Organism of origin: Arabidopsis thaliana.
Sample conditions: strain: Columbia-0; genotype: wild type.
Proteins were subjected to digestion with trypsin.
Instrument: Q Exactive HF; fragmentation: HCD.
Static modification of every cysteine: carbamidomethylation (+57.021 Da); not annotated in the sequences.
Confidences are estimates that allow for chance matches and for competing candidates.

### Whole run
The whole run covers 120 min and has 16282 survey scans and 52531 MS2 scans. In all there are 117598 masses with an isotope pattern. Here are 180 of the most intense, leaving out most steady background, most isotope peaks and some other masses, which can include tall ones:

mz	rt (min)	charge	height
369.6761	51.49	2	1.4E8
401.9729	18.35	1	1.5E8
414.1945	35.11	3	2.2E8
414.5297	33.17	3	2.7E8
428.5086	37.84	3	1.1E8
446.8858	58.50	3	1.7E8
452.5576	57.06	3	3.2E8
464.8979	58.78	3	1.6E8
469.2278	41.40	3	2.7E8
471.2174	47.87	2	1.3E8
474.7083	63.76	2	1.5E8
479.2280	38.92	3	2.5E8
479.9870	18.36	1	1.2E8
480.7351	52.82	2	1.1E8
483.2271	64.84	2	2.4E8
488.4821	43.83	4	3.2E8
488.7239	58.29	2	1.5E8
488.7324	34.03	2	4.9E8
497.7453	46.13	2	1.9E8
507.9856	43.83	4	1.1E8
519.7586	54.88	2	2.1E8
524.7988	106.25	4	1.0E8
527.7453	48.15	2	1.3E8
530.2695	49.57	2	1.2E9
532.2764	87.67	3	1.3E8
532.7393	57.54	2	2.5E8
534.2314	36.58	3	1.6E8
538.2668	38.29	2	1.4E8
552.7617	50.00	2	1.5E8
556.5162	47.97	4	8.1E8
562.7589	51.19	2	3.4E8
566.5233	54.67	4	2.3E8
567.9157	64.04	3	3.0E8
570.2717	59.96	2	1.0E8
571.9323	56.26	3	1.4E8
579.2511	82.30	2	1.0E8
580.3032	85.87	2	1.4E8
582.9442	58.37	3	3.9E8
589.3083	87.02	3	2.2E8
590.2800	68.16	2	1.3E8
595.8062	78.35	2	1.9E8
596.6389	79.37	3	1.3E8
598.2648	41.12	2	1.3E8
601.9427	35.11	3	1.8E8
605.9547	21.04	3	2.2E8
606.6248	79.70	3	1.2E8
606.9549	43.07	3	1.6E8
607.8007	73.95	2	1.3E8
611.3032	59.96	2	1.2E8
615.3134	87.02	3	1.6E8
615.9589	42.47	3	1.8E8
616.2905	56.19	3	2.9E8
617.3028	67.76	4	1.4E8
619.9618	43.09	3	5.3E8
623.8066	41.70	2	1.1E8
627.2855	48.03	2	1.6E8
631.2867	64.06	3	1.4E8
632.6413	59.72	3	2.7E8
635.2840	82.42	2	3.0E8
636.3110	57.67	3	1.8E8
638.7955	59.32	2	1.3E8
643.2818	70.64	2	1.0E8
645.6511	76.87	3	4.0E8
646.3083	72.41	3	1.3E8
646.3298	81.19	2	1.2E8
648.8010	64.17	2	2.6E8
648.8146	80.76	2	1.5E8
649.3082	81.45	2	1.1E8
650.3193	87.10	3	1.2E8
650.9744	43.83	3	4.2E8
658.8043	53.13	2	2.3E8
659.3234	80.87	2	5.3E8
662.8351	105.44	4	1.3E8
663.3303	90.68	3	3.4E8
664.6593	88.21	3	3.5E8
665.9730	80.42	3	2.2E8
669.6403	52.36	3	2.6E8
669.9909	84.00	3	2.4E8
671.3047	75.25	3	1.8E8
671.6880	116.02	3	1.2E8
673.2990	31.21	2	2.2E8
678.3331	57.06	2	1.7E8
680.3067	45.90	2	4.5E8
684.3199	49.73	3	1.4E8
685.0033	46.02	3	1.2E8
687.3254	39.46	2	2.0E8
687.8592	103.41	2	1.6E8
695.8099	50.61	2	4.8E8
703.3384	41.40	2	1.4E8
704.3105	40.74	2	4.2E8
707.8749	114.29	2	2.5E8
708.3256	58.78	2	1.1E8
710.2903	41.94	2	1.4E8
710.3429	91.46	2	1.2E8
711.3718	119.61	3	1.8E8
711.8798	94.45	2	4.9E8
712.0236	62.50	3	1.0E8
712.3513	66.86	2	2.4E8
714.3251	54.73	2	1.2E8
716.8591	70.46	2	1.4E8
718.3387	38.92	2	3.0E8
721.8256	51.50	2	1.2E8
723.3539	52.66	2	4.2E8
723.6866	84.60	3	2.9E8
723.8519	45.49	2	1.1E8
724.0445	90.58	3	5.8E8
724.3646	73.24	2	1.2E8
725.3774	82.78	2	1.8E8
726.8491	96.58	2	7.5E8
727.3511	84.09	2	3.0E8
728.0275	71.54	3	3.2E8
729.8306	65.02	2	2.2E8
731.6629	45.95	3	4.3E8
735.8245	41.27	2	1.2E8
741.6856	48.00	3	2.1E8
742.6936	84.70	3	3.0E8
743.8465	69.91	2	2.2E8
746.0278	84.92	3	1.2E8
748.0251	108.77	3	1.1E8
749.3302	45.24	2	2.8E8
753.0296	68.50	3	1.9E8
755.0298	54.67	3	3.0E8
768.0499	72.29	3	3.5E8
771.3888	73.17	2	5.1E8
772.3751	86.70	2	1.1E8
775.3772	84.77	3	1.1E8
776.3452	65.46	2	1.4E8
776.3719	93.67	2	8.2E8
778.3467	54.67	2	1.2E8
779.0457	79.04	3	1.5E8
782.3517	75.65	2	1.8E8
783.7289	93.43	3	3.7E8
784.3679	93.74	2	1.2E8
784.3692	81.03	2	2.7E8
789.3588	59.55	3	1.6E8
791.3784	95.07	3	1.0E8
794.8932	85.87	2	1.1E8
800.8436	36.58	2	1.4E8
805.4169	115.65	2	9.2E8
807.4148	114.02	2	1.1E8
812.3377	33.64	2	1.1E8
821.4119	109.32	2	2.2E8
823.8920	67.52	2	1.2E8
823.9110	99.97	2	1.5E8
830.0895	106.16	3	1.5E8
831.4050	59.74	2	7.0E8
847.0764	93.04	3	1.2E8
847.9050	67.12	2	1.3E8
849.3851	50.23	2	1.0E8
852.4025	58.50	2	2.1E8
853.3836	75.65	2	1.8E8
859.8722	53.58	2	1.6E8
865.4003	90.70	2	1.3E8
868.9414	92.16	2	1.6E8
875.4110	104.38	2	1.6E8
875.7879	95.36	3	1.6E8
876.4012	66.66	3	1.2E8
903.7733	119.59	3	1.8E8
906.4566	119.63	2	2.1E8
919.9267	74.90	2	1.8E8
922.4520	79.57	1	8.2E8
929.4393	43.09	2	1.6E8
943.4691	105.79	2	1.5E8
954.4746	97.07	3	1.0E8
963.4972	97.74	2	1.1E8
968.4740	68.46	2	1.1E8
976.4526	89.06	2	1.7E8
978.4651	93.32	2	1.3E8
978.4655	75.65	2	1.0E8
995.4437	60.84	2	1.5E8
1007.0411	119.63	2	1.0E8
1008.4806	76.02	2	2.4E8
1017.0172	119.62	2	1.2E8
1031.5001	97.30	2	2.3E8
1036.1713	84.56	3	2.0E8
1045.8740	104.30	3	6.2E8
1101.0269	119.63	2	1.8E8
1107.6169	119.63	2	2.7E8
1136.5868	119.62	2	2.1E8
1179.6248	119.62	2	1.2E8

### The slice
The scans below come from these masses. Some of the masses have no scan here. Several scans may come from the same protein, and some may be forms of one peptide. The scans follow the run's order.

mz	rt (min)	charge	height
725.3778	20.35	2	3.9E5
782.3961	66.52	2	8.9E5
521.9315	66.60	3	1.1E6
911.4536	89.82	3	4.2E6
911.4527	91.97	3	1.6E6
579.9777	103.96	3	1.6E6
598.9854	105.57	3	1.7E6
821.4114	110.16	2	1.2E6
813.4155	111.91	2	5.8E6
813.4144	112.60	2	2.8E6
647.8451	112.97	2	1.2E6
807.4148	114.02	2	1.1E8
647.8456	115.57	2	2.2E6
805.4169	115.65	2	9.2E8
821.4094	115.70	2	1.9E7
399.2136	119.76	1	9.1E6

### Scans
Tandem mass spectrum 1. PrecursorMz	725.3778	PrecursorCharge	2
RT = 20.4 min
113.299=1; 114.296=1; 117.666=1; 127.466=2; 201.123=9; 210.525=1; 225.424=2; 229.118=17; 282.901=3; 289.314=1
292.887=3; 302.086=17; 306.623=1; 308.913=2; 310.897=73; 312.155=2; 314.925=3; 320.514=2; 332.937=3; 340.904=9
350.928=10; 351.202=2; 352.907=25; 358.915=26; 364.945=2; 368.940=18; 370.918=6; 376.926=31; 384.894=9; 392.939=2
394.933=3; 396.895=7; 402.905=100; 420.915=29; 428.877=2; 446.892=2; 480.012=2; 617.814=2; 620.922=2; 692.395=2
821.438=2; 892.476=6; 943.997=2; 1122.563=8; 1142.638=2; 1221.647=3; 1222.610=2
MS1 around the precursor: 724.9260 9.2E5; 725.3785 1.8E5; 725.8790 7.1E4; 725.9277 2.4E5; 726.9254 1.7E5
Leading candidate: VEVTEAEVELGFK (highly likely, 90%)
Fragment assignments: 229.118 [b2]; 201.123 [a2]; 1122.563 [y10]; 892.476 [y8]; 351.202 [y3]; 692.395 [y6]; 821.438 [y7]

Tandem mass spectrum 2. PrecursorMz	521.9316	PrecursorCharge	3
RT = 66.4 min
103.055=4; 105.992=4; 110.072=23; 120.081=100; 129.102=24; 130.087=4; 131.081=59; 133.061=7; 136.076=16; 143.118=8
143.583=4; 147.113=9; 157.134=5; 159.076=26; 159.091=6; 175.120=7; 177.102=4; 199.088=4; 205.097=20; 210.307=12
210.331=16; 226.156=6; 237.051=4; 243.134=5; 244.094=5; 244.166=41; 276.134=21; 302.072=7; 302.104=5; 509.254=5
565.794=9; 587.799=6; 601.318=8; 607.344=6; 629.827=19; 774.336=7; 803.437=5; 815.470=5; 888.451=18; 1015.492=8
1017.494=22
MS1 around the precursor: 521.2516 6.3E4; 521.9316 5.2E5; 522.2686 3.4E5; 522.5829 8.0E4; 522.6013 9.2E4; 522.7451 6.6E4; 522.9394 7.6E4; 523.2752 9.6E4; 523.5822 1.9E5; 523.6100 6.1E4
Leading candidate: SAFGAIESGHSLYPK (almost certain, 99%)
Fragment assignments: 120.081 [imm. F]; 131.081 [a2]; 244.166 [y2]; 159.076 [b2]; 129.102 [y1-H2O]; 110.072 [imm. H]; 1017.494 [y9]; 276.134 [int(AFG)]; 205.097 [int(FG)]; 629.827 [y12++]; 888.451 [y8]; 136.076 [imm. Y]; 147.113 [y1]; 565.794 [y10++]; 601.318 [y11++]; 607.344 [y5]; 226.156 [y2-H2O]; 509.254 [y9++]; 243.134 [int(IE)]; 177.102 [int(FG-CO)]; 130.087 [y1-NH3]

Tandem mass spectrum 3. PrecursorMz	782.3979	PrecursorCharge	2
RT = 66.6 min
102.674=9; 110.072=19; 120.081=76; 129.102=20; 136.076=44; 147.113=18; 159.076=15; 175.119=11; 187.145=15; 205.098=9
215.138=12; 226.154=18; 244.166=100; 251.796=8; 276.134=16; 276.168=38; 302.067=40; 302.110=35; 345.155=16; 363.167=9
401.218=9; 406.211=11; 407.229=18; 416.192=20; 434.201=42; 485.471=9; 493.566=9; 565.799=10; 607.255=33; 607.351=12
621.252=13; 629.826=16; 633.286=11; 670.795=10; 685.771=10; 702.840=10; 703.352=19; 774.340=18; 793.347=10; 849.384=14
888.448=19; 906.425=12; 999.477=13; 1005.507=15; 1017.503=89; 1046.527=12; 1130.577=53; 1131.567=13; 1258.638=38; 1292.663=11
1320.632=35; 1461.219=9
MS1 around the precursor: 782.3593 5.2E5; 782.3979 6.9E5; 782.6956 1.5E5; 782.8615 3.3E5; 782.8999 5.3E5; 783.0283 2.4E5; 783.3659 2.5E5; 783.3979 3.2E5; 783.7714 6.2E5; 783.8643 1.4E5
Same neutral mass as scan 2, in a different charge state and at about the same time. The peaks in common include that scan's b2, y1, y2, y5, y8, y9, y10++ and y12++.
Leading candidate: SAFGAIESGHSLYPK (highly likely, 90%)
Fragment assignments: 244.166 [y2]; 1017.503 [y9]; 120.081 [imm. F]; 1130.577 [y10]; 136.076 [imm. Y]; 434.201 [b5]; 1258.638 [y12]; 1320.632 [b13]; 129.102 [y1-H2O]; 416.192 [b5-H2O]; 703.352 [y13++]; 888.448 [y8]; 110.072 [imm. H]; 226.154 [y2-H2O]; 407.229 [y3]; 147.113 [y1]; 345.155 [b4-H2O]; 629.826 [y12++]; 276.134 [int(AFG)]; 159.076 [b2]; 999.477 [y9-H2O]; 607.351 [y5]; 406.211 [a5]; 565.799 [y10++]; 205.098 [int(FG)]; 363.167 [b4]; 401.218 [y7++]

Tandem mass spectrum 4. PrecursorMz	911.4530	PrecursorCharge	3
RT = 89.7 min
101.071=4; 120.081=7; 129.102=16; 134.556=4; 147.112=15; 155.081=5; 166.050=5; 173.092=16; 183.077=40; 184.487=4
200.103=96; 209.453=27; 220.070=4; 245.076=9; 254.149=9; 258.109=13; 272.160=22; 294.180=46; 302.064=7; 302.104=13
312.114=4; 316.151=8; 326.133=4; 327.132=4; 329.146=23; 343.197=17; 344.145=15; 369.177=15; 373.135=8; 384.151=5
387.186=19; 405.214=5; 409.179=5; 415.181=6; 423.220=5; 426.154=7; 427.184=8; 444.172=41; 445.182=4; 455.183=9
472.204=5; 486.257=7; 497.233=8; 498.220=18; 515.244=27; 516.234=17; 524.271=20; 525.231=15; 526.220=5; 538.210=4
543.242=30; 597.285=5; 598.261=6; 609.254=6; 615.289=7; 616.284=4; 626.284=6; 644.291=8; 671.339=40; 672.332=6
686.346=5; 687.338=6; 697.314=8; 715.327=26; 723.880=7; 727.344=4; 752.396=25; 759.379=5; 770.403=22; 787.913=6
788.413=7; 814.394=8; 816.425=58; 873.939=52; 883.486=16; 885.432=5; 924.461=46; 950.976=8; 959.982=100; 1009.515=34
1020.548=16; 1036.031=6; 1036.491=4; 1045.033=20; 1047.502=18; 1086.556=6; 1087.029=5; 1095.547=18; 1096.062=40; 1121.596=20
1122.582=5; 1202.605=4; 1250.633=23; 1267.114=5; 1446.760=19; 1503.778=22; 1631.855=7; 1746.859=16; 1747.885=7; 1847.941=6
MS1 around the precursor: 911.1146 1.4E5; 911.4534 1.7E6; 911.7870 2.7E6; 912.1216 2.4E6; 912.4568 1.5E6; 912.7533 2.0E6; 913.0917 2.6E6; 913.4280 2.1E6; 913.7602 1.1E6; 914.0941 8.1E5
Leading candidate: AQEDVTAVATN[Deamidated]GAGPVETHLVFTEFK (almost certain, 99%)
Fragment assignments: 959.982 [y18++]; 200.103 [b2]; 816.425 [y15++]; 873.939 [y16++]; 924.461 [y17++]; 294.180 [y2]; 444.172 [b4]; 671.339 [y5]; 183.077 [b2-NH3]; 1009.515 [y19++]; 543.242 [b5]; 515.244 [a5]; 715.327 [b7]; 752.396 [y13++]; 1250.633 [y10]; 329.146 [b3]; 770.403 [y6]; 1503.778 [y13]; 272.160 [int(VTA)]; 1045.033 [y20++]; 524.271 [y4]; 1121.596 [y9]; 1446.760 [y12]; 387.186 [int(DVTA)]; 1095.547 [y21++]; 343.197 [int(TAVA)]; 883.486 [y7]; 129.102 [y1-H2O]; 173.092 [int(TA)]; 1020.548 [y8]; 1746.859 [y16]; 525.231 [b5-H2O]; 344.145 [int(EDV)]; 147.112 [y1]; 258.109 [int(QE)]; 254.149 [int(GPV)]; 245.076 [int(ED)]; 697.314 [b7-H2O]; 950.976 [y18-H2O++]; 316.151 [int(DVT)]; 814.394 [b8]; 644.291 [b6]; 373.135 [int(QED)]; 1631.855 [y15]; 788.413 [y14++ M+1]; 120.081 [imm. F]; 723.880 [y12++]; 1086.556 [y21-H2O++]; 626.284 [b6-H2O]; 787.913 [y14++]; 1036.031 [y20-H2O++]; 526.220 [b5-NH3]; 423.220 [y3]; 155.081 [int(GP)]; 472.204 [int(QEDV)]; 1267.114 [y24++]; 405.214 [y3-H2O]; 885.432 [b9]; 1202.605 [y23++]; 101.071 [imm. Q]; 326.133 [int(EDV-H2O)]

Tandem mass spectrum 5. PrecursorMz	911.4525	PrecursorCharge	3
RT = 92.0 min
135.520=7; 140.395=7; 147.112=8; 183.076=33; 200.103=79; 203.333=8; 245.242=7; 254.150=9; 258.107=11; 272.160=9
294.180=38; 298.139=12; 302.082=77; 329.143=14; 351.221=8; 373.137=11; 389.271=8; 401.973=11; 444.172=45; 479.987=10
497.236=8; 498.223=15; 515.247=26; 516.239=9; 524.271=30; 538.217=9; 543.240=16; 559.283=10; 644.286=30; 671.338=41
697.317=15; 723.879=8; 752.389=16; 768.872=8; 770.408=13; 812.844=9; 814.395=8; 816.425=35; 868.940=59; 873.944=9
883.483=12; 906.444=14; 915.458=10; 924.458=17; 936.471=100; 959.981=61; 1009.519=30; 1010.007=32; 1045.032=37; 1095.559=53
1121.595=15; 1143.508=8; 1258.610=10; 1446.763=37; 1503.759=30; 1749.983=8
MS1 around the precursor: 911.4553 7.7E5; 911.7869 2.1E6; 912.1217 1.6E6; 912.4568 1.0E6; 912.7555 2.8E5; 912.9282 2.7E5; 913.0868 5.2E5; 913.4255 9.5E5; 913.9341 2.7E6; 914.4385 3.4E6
The same precursor as scan 4, but 2 min later. The peaks in common include that scan's y13++, y15++, y16++, y17++, y18++, y19++, y20++ and y21++.
Leading candidate: AQEDVTAVATN[Deamidated]GAGPVETHLVFTEFK (almost certain, 98%)
Fragment assignments: 200.103 [b2]; 959.981 [y18++]; 1095.559 [y21++]; 444.172 [b4]; 671.338 [y5]; 294.180 [y2]; 1446.763 [y12]; 1045.032 [y20++]; 816.425 [y15++]; 183.076 [b2-NH3]; 644.286 [b6]; 1009.519 [y19++]; 524.271 [y4]; 515.247 [a5]; 924.458 [y17++]; 543.240 [b5]; 752.389 [y13++]; 1121.595 [y9]; 697.317 [b7-H2O]; 329.143 [b3]; 770.408 [y6]; 883.483 [y7]; 373.137 [int(QED)]; 258.107 [int(QE)]; 1258.610 [y24-NH3++]; 915.458 [y17-H2O++]; 272.160 [int(VTA)]; 873.944 [y16++]; 254.150 [int(GPV)]; 723.879 [y12++]; 814.395 [b8]; 147.112 [y1]

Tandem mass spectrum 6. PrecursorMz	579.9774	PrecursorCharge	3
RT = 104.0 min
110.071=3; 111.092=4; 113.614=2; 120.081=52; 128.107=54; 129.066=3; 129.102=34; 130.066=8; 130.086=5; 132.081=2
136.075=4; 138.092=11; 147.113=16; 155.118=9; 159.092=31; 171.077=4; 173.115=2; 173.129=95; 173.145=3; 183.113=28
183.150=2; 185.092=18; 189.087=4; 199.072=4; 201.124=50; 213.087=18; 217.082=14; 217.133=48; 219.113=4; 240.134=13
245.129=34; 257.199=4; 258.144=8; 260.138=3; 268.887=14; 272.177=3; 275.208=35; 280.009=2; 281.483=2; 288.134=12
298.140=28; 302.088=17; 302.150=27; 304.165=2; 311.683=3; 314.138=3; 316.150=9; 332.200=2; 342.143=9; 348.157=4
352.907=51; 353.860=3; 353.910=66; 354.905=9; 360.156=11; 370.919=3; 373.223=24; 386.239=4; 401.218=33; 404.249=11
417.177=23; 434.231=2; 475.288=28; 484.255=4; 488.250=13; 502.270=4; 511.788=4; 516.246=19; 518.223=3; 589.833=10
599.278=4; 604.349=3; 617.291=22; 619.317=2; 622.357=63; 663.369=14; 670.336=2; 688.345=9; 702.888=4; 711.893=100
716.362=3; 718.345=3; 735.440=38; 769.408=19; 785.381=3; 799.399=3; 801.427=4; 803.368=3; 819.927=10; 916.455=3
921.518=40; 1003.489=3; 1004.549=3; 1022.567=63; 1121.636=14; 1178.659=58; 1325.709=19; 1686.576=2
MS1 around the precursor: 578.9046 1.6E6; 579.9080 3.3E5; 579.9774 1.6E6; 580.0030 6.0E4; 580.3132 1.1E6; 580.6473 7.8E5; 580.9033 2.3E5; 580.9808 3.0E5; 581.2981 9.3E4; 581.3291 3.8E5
Leading candidate: VTDPFGVTWIFAEKK (almost certain, 99%)
Fragment assignments: 711.893 [y12++]; 173.129 [a2]; 1022.567 [y8]; 622.357 [y5]; 1178.659 [y10]; 120.081 [imm. F]; 201.124 [b2]; 217.133 [int(PF-CO)]; 921.518 [y7]; 735.440 [y6]; 275.208 [y2]; 245.129 [int(PF)]; 129.102 [y1-H2O]; 401.218 [int(TWI)]; 159.092 [imm. W]; 298.140 [b3-H2O]; 475.288 [y4]; 183.113 [b2-H2O]; 302.150 [int(PFG)]; 417.177 [int(DPFG)]; 617.291 [b6]; 769.408 [y13++]; 213.087 [int(DP)]; 185.092 [int(DP-CO)]; 147.113 [y1]; 217.082 [int(TD)]; 663.369 [y11++]; 1121.636 [y9]; 240.134 [int(EK-H2O)]; 288.134 [int(TW)]; 360.156 [int(DPF)]; 404.249 [y3]; 589.833 [y10++]; 819.927 [y14++]; 316.150 [b3]; 688.345 [int(PFGVTW)]; 258.144 [int(EK)]; 130.086 [y1-NH3]; 502.270 [int(PFGVT)]; 599.278 [b6-H2O]; 219.113 [int(FA)]; 386.239 [y3-H2O]; 348.157 [int(FAE)]; 511.788 [y8++]; 702.888 [y12-H2O++]; 257.199 [y2-H2O]; 189.087 [int(TD-CO)]; 199.072 [int(TD-H2O)]; 716.362 [b7]; 1004.549 [y8-H2O]; 1003.489 [b9]; 311.683 [y5++]; 799.399 [b8-H2O]; 260.138 [int(TW-CO)]; 604.349 [y5-H2O]; 304.165 [int(FGV)]

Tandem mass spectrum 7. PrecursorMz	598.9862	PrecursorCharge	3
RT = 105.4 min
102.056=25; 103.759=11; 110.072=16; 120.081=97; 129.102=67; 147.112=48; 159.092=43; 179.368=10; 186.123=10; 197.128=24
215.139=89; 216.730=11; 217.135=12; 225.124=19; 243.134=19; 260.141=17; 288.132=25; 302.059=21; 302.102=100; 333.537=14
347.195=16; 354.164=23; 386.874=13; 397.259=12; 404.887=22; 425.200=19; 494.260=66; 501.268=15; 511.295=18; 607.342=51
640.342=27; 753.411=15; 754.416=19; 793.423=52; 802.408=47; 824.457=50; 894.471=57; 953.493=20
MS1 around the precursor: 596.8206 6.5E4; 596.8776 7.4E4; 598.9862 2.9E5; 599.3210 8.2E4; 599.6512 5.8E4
Leading candidate: GKVTDPFGVTWIFAEK (almost certain, 99%)
Fragment assignments: 120.081 [imm. F]; 129.102 [y1-H2O]; 494.260 [y4]; 894.471 [y7]; 793.423 [y6]; 607.342 [y5]; 147.112 [y1]; 802.408 [b8]; 159.092 [imm. W]; 102.056 [imm. E]; 288.132 [int(TW)]; 260.141 [int(TW-CO)]; 347.195 [y3]; 501.268 [b5]; 186.123 [b2]

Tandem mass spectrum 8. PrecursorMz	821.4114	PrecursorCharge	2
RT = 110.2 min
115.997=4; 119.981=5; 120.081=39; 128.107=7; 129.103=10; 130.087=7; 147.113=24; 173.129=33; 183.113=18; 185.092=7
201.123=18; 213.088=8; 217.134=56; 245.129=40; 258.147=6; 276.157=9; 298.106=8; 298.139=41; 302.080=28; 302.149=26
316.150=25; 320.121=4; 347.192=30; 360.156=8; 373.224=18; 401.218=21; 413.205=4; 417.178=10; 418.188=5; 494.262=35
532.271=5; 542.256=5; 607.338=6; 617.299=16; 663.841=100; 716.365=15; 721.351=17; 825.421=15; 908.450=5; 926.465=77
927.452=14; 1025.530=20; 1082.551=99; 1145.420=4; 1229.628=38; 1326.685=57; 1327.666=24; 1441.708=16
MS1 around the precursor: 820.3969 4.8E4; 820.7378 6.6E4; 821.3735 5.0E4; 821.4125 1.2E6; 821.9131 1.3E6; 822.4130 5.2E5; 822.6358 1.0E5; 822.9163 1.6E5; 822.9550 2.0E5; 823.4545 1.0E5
Relative to scan 6, this peptide measures about 96.10 Da lighter. Recurring here: scan 6's b2, b3, b6, b7 and y1. Moved by the same mass, divided by the ion's charge: scan 6's y7 to 825.421 (y6 here), y8 to 926.465 (y7 here), y9 to 1025.530 (y8 here), y10 to 1082.551 (y9 here), y12++ to 663.841 (y11++ here).
Leading candidate: VTDPFGVTW[Dioxidation]IFAEK (highly likely, 90%)
Fragment assignments: 663.841 [y11++]; 1082.551 [y9]; 926.465 [y7]; 1326.685 [y11]; 217.134 [int(PF-CO)]; 298.139 [b3-H2O]; 245.129 [int(PF)]; 120.081 [imm. F]; 1229.628 [y10]; 494.262 [y4]; 173.129 [a2]; 347.192 [y3]; 302.149 [int(PFG)]; 316.150 [b3]; 147.113 [y1]; 401.218 [int(PFGV)]; 1025.530 [y8]; 201.123 [b2]; 183.113 [b2-H2O]; 721.351 [y12++]; 617.299 [b6]; 1441.708 [y12]; 825.421 [y6]; 716.365 [b7]; 417.178 [int(DPFG)]; 129.103 [y1-H2O]; 276.157 [y2]; 213.088 [int(DP)]; 360.156 [int(DPF)]; 185.092 [int(DP-CO)]; 130.087 [y1-NH3]; 258.147 [y2-H2O]; 607.338 [y5]; 542.256 [b5-H2O]; 908.450 [y7-H2O]; 413.205 [b4]

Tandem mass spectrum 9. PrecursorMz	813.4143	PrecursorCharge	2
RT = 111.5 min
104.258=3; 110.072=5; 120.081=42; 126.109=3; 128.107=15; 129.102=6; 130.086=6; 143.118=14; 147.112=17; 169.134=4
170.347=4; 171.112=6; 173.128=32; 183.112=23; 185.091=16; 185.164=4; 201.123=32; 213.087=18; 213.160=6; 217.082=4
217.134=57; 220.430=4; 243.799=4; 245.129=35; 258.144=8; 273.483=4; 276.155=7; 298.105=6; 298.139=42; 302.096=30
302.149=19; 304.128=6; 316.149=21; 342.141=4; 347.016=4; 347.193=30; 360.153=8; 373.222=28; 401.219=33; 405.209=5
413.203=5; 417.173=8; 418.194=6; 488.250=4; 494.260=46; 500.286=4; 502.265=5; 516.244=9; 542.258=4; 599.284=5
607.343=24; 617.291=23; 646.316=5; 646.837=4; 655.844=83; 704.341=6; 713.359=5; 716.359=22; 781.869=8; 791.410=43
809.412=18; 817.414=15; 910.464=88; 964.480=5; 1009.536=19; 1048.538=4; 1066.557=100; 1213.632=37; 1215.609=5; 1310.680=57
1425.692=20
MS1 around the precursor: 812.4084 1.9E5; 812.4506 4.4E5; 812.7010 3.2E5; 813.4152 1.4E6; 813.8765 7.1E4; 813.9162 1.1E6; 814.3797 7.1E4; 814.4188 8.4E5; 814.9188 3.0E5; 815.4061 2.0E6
Compared with scan 8, the neutral mass is about 15.99 Da lighter. Recurring here: scan 8's b4, b6, b7, y1, y2, y3, y4 and y5. Moved by the same mass: scan 8's y6 to 809.412, y7 to 910.464, y8 to 1009.536, y9 to 1066.557, y10 to 1213.632.
Leading candidate: VTDPFGVTW[Oxidation]IFAEK (highly likely, 90%)
Fragment assignments: 1066.557 [y9]; 910.464 [y7]; 655.844 [y11++]; 217.134 [int(PF-CO)]; 1310.680 [y11]; 494.260 [y4]; 791.410 [y6-H2O]; 298.139 [b3-H2O]; 120.081 [imm. F]; 1213.632 [y10]; 245.129 [int(PF)]; 401.219 [int(PFGV)]; 201.123 [b2]; 173.128 [a2]; 347.193 [y3]; 607.343 [y5]; 183.112 [b2-H2O]; 617.291 [b6]; 716.359 [b7]; 316.149 [b3]; 1425.692 [y12]; 1009.536 [y8]; 302.149 [int(PFG)]; 213.087 [int(DP)]; 809.412 [y6]; 147.112 [y1]; 185.091 [int(DP-CO)]; 817.414 [b8]; 417.173 [int(DPFG)]; 360.153 [int(DPF)]; 258.144 [y2-H2O]; 276.155 [y2]; 129.102 [y1-H2O]; 130.086 [y1-NH3]; 704.341 [int(PFGVTW[Oxidation])]; 304.128 [int(TW[Oxidation])]; 502.265 [int(PFGVT)]; 599.284 [b6-H2O]; 713.359 [y12++]; 413.203 [b4]; 405.209 [int(FGVT)]; 1048.538 [y9-H2O]; 646.837 [y11-H2O++]; 217.082 [int(TD)]; 542.258 [b5-H2O]

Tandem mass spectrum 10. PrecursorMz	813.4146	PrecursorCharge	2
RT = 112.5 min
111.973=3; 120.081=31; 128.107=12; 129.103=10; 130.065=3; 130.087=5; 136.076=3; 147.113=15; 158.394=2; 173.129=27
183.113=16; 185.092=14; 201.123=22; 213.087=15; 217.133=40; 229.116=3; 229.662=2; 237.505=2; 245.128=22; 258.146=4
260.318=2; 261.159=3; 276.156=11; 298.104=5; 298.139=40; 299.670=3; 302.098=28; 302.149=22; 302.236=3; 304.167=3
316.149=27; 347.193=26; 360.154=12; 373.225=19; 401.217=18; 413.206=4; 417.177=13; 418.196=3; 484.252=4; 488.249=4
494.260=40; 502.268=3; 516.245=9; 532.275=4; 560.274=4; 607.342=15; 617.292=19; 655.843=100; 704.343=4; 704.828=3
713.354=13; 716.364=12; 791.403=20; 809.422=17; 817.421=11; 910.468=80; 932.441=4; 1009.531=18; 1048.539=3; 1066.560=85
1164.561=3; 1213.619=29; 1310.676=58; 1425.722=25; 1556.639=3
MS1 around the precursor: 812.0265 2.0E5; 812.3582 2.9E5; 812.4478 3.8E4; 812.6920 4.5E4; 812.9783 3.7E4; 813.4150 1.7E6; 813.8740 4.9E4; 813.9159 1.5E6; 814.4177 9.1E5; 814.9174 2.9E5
Same precursor as scan 9. Recurring here: that scan's y7, y8, y9, y10, y11, y11++, y12 and y12++.
Leading candidate: VTDPFGVTW[Oxidation]IFAEK (highly likely, 90%)
Fragment assignments: 655.843 [y11++]; 1066.560 [y9]; 910.468 [y7]; 1310.676 [y11]; 217.133 [int(PF-CO)]; 494.260 [y4]; 298.139 [b3-H2O]; 120.081 [imm. F]; 1213.619 [y10]; 316.149 [b3]; 173.129 [a2]; 347.193 [y3]; 1425.722 [y12]; 201.123 [b2]; 245.128 [int(PF)]; 302.149 [int(PFG)]; 791.403 [y6-H2O]; 617.292 [b6]; 1009.531 [y8]; 401.217 [int(PFGV)]; 809.422 [y6]; 183.113 [b2-H2O]; 147.113 [y1]; 607.342 [y5]; 213.087 [int(DP)]; 185.092 [int(DP-CO)]; 417.177 [int(DPFG)]; 713.354 [y12++]; 360.154 [int(DPF)]; 716.364 [b7]; 817.421 [b8]; 276.156 [y2]; 129.103 [y1-H2O]; 130.087 [y1-NH3]; 532.275 [a5]; 560.274 [b5]; 413.206 [b4]; 258.146 [y2-H2O]; 704.343 [y12-H2O++]; 502.268 [int(PFGVT)]; 261.159 [int(IF)]; 304.167 [int(FGV)]; 1048.539 [y9-H2O]

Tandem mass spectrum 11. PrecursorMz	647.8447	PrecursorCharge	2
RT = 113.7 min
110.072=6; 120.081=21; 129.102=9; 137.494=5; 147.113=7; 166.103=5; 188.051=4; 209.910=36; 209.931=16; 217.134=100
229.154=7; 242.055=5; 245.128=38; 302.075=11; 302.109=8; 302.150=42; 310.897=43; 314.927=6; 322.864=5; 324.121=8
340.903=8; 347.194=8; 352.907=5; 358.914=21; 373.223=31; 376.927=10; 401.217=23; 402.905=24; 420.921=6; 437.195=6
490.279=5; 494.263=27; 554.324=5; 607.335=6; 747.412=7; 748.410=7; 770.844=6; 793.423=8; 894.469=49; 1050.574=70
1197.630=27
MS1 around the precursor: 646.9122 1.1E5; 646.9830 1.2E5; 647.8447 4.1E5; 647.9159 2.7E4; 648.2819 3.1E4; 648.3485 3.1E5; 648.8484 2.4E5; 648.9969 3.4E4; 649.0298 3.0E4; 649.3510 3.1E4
Compared with scan 7, this peptide measures about 500.26 Da lighter. Shared peaks include scan 7's y1, y3, y4, y6 and y7. Shifted by that mass: that scan's b8 to 302.150 (b3 here).
Leading candidate: PFGVTWIFAEK (almost certain, 99%)
Fragment assignments: 217.134 [a2]; 894.469 [y7]; 302.150 [b3]; 245.128 [b2]; 373.223 [a4]; 494.263 [y4]; 1197.630 [y10]; 401.217 [b4]; 120.081 [imm. F]; 129.102 [y1-H2O]; 793.423 [y6]; 347.194 [y3]; 147.113 [y1]

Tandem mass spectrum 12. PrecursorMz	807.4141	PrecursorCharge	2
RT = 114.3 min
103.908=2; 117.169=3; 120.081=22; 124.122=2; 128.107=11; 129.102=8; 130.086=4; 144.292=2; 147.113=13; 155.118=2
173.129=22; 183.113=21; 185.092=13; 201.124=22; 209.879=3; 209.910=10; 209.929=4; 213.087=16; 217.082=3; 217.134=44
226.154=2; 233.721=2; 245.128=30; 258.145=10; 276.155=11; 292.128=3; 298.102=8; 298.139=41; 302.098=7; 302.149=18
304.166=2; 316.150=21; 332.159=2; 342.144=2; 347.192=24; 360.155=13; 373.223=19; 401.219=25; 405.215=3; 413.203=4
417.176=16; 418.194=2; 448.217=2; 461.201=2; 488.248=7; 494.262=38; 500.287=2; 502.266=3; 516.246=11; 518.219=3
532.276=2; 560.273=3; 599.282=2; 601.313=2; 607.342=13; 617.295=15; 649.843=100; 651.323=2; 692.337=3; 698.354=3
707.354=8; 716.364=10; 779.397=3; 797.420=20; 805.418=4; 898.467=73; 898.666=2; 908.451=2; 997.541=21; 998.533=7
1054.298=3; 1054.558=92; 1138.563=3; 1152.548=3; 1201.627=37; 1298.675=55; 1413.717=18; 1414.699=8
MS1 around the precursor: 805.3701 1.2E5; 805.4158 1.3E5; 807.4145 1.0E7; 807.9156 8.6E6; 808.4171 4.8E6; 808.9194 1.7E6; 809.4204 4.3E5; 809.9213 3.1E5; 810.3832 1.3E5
Relative to scan 9, this peptide measures about 12.00 Da lighter. The peaks in common include that scan's b4, b6, b7, y1, y2, y3, y4 and y5. Shifted by that mass: scan 9's y6 to 797.420, y7 to 898.467, y8 to 997.541, y9 to 1054.558, y10 to 1201.627.
Leading candidate: VTDPFGVTW[Trp->Kynurenin]IFAEK (highly likely, 90%)
Fragment assignments: 649.843 [y11++]; 1054.558 [y9]; 898.467 [y7]; 1298.675 [y11]; 217.134 [int(PF-CO)]; 298.139 [b3-H2O]; 494.262 [y4]; 1201.627 [y10]; 245.128 [int(PF)]; 401.219 [int(PFGV)]; 347.192 [y3]; 173.129 [a2]; 201.124 [b2]; 120.081 [imm. F]; 997.541 [y8]; 316.150 [b3]; 183.113 [b2-H2O]; 797.420 [y6]; 302.149 [int(PFG)]; 1413.717 [y12]; 213.087 [int(DP)]; 417.176 [int(DPFG)]; 617.295 [b6]; 607.342 [y5]; 147.113 [y1]; 185.092 [int(DP-CO)]; 360.155 [int(DPF)]; 276.155 [y2]; 716.364 [b7]; 258.145 [y2-H2O]; 707.354 [y12++]; 129.102 [y1-H2O]; 130.086 [y1-NH3]; 413.203 [b4]; 405.215 [int(TW[Trp->Kynurenin]I)]; 560.273 [b5]; 292.128 [int(TW[Trp->Kynurenin])]; 698.354 [b7-H2O]; 502.266 [int(PFGVT)]; 692.337 [int(PFGVTW[Trp->Kynurenin])]; 779.397 [y6-H2O]; 217.082 [int(TD)]; 599.282 [b6-H2O]; 601.313 [y10++]; 532.276 [a5]; 304.166 [int(W[Trp->Kynurenin]I)]; 448.217 [int(GVTW[Trp->Kynurenin])]; 461.201 [int(TDPF)]

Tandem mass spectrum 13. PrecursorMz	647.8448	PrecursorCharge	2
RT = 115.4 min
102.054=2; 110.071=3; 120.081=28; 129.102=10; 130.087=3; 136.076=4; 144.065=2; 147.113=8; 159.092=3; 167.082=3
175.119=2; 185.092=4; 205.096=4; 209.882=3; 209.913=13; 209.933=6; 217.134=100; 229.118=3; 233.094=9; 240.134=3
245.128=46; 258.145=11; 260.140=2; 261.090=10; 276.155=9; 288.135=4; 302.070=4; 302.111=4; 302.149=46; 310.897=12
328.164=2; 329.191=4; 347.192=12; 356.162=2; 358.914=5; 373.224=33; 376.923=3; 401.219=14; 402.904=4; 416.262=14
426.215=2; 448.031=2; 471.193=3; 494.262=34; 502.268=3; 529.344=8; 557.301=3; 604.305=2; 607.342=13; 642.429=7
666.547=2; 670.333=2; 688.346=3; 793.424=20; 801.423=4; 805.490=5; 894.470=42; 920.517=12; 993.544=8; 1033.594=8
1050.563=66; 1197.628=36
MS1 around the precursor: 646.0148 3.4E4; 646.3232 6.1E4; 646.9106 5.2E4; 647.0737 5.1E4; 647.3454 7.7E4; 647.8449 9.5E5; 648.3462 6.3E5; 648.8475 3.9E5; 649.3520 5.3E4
The same precursor as scan 11, but 2 min later. Shared peaks include that scan's b3, b4, y1, y3, y4, y6, y7 and y10.
Leading candidate: PFGVTWIFAEK (almost certain, 99%)
Fragment assignments: 217.134 [a2]; 1050.563 [y9]; 245.128 [b2]; 302.149 [b3]; 894.470 [y7]; 1197.628 [y10]; 494.262 [y4]; 373.224 [a4]; 120.081 [imm. F]; 793.424 [y6]; 401.219 [b4]; 607.342 [y5]; 347.192 [y3]; 258.145 [y2-H2O]; 129.102 [y1-H2O]; 276.155 [y2]; 993.544 [y8]; 147.113 [y1]; 801.423 [b7]; 205.096 [int(FG)]; 288.135 [int(TW)]; 688.346 [b6]; 130.087 [y1-NH3]; 502.268 [b5]; 159.092 [imm. W]; 670.333 [b6-H2O]; 102.054 [imm. E]; 260.140 [int(TW-CO)]

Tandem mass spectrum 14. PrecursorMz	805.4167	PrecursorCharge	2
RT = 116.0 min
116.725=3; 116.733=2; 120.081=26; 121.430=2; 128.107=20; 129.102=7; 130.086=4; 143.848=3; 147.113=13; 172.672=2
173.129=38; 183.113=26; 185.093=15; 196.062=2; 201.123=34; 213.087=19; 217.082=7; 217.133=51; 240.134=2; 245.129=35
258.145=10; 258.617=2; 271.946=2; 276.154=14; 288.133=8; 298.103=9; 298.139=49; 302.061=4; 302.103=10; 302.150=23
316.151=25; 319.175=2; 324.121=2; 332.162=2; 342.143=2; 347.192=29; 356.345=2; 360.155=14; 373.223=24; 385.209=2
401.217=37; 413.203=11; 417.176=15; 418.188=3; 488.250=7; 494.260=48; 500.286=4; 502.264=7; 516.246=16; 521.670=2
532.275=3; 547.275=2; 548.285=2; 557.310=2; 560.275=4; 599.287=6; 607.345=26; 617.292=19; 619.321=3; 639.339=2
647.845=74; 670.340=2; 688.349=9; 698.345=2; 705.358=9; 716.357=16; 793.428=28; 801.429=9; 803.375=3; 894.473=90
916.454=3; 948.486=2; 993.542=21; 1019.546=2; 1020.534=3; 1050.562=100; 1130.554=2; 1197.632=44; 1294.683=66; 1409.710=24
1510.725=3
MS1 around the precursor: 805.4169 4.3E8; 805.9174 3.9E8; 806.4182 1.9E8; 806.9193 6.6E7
Relative to scan 12, this peptide measures about 3.99 Da lighter. Shared peaks include that scan's b5, b6, b7, y1, y2, y3, y4 and y5. Shifted by that mass: scan 12's y6 to 793.428, y7 to 894.473, y8 to 993.542, y9 to 1050.562, y10 to 1197.632.
Leading candidate: VTDPFGVTWIFAEK (almost certain, 99%)
Fragment assignments: 1050.562 [y9]; 894.473 [y7]; 647.845 [y11++]; 1294.683 [y11]; 217.133 [int(PF-CO)]; 298.139 [b3-H2O]; 494.260 [y4]; 1197.632 [y10]; 173.129 [a2]; 401.217 [int(TWI)]; 245.129 [int(PF)]; 201.123 [b2]; 347.192 [y3]; 793.428 [y6]; 120.081 [imm. F]; 183.113 [b2-H2O]; 607.345 [y5]; 316.151 [b3]; 1409.710 [y12]; 302.150 [int(PFG)]; 993.542 [y8]; 213.087 [int(DP)]; 617.292 [b6]; 716.357 [b7]; 185.093 [int(DP-CO)]; 417.176 [int(DPFG)]; 360.155 [int(DPF)]; 276.154 [y2]; 147.113 [y1]; 413.203 [b4]; 258.145 [y2-H2O]; 705.358 [y12++]; 688.349 [int(PFGVTW)]; 288.133 [int(TW)]; 502.264 [int(PFGVT)]; 217.082 [int(TD)]; 129.102 [y1-H2O]; 599.287 [b6-H2O]; 500.286 [int(VTWI)]; 560.275 [b5]; 130.086 [y1-NH3]; 532.275 [a5]; 548.285 [int(TWIF)]; 698.345 [b7-H2O]; 385.209 [a4]

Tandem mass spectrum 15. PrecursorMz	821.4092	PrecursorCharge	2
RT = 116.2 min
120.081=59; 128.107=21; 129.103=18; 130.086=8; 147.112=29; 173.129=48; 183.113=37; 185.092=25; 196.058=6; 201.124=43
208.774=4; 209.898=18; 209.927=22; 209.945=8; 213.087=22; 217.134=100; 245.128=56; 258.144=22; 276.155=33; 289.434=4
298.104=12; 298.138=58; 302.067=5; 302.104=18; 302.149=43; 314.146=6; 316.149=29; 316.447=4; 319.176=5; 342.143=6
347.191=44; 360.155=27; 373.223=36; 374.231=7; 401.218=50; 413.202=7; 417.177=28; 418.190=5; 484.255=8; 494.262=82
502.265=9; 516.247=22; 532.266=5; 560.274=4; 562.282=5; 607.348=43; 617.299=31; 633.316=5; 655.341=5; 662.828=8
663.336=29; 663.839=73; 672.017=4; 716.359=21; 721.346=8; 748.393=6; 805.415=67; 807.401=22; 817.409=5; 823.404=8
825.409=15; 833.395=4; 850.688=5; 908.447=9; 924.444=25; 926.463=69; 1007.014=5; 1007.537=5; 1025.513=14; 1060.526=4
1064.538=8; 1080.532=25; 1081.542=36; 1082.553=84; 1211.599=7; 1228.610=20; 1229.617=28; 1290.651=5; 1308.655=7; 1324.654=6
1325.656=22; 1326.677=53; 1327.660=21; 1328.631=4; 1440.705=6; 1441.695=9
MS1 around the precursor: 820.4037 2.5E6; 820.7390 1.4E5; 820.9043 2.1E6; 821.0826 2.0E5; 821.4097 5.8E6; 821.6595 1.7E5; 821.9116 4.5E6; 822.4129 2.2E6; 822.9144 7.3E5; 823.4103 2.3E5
The same precursor as scan 8, but 6 min later. Shared peaks include that scan's y7, y8, y9, y10, y11, y11++, y12 and y12++.
Leading candidate: VTDPFGVTW[Dioxidation]IFAEK (highly likely, 90%)
Fragment assignments: 217.134 [int(PF-CO)]; 1082.553 [y9]; 494.262 [y4]; 663.839 [y11++]; 926.463 [y7]; 120.081 [imm. F]; 298.138 [b3-H2O]; 245.128 [int(PF)]; 1326.677 [y11]; 401.218 [int(PFGV)]; 173.129 [a2]; 347.191 [y3]; 302.149 [int(PFG)]; 201.124 [b2]; 607.348 [y5]; 183.113 [b2-H2O]; 276.155 [y2]; 617.299 [b6]; 316.149 [b3]; 147.112 [y1]; 1229.617 [y10]; 417.177 [int(DPFG)]; 360.155 [int(DPF)]; 185.092 [int(DP-CO)]; 807.401 [y6-H2O]; 258.144 [y2-H2O]; 213.087 [int(DP)]; 716.359 [b7]; 129.103 [y1-H2O]; 825.409 [y6]; 1025.513 [y8]; 502.265 [int(PFGVT)]; 1441.695 [y12]; 908.447 [y7-H2O]; 721.346 [y12++]; 130.086 [y1-NH3]; 1064.538 [y9-H2O]; 413.202 [b4]; 1308.655 [y11-H2O]; 1211.599 [y10-H2O]; 817.409 [b8]; 560.274 [b5]

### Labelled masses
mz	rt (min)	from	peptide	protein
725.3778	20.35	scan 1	VEVTEAEVELGFK	At5g48480
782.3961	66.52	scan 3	SAFGAIESGHSLYPK	At5g48480
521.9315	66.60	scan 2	SAFGAIESGHSLYPK	At5g48480
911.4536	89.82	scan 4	AQEDVTAVATN[Deamidated]GAGPVETHLVFTEFK	At5g48480
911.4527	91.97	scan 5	AQEDVTAVATN[Deamidated]GAGPVETHLVFTEFK	At5g48480
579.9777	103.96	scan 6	VTDPFGVTWIFAEKK	At5g48480
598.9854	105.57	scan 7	GKVTDPFGVTWIFAEK	At5g48480
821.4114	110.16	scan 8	VTDPFGVTW[Dioxidation]IFAEK	At5g48480
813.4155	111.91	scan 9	VTDPFGVTW[Oxidation]IFAEK	At5g48480
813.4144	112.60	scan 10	VTDPFGVTW[Oxidation]IFAEK	At5g48480
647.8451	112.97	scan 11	PFGVTWIFAEK	At5g48480
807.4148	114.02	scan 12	VTDPFGVTW[Trp->Kynurenin]IFAEK	At5g48480
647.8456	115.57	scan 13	PFGVTWIFAEK	At5g48480
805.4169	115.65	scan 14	VTDPFGVTWIFAEK	At5g48480
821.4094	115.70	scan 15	VTDPFGVTW[Dioxidation]IFAEK	At5g48480
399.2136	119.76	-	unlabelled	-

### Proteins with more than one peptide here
- Scans 1, 2, 3, 4, 5, 6, 7, 8, 9, 10, 11, 12, 13, 14 and 15: 7 peptides of Uncharacterized protein At5g48480 (At5g48480, Q9LV66). These scans cover residues 2-27, 46-60 and 127-156 of its 166 residues.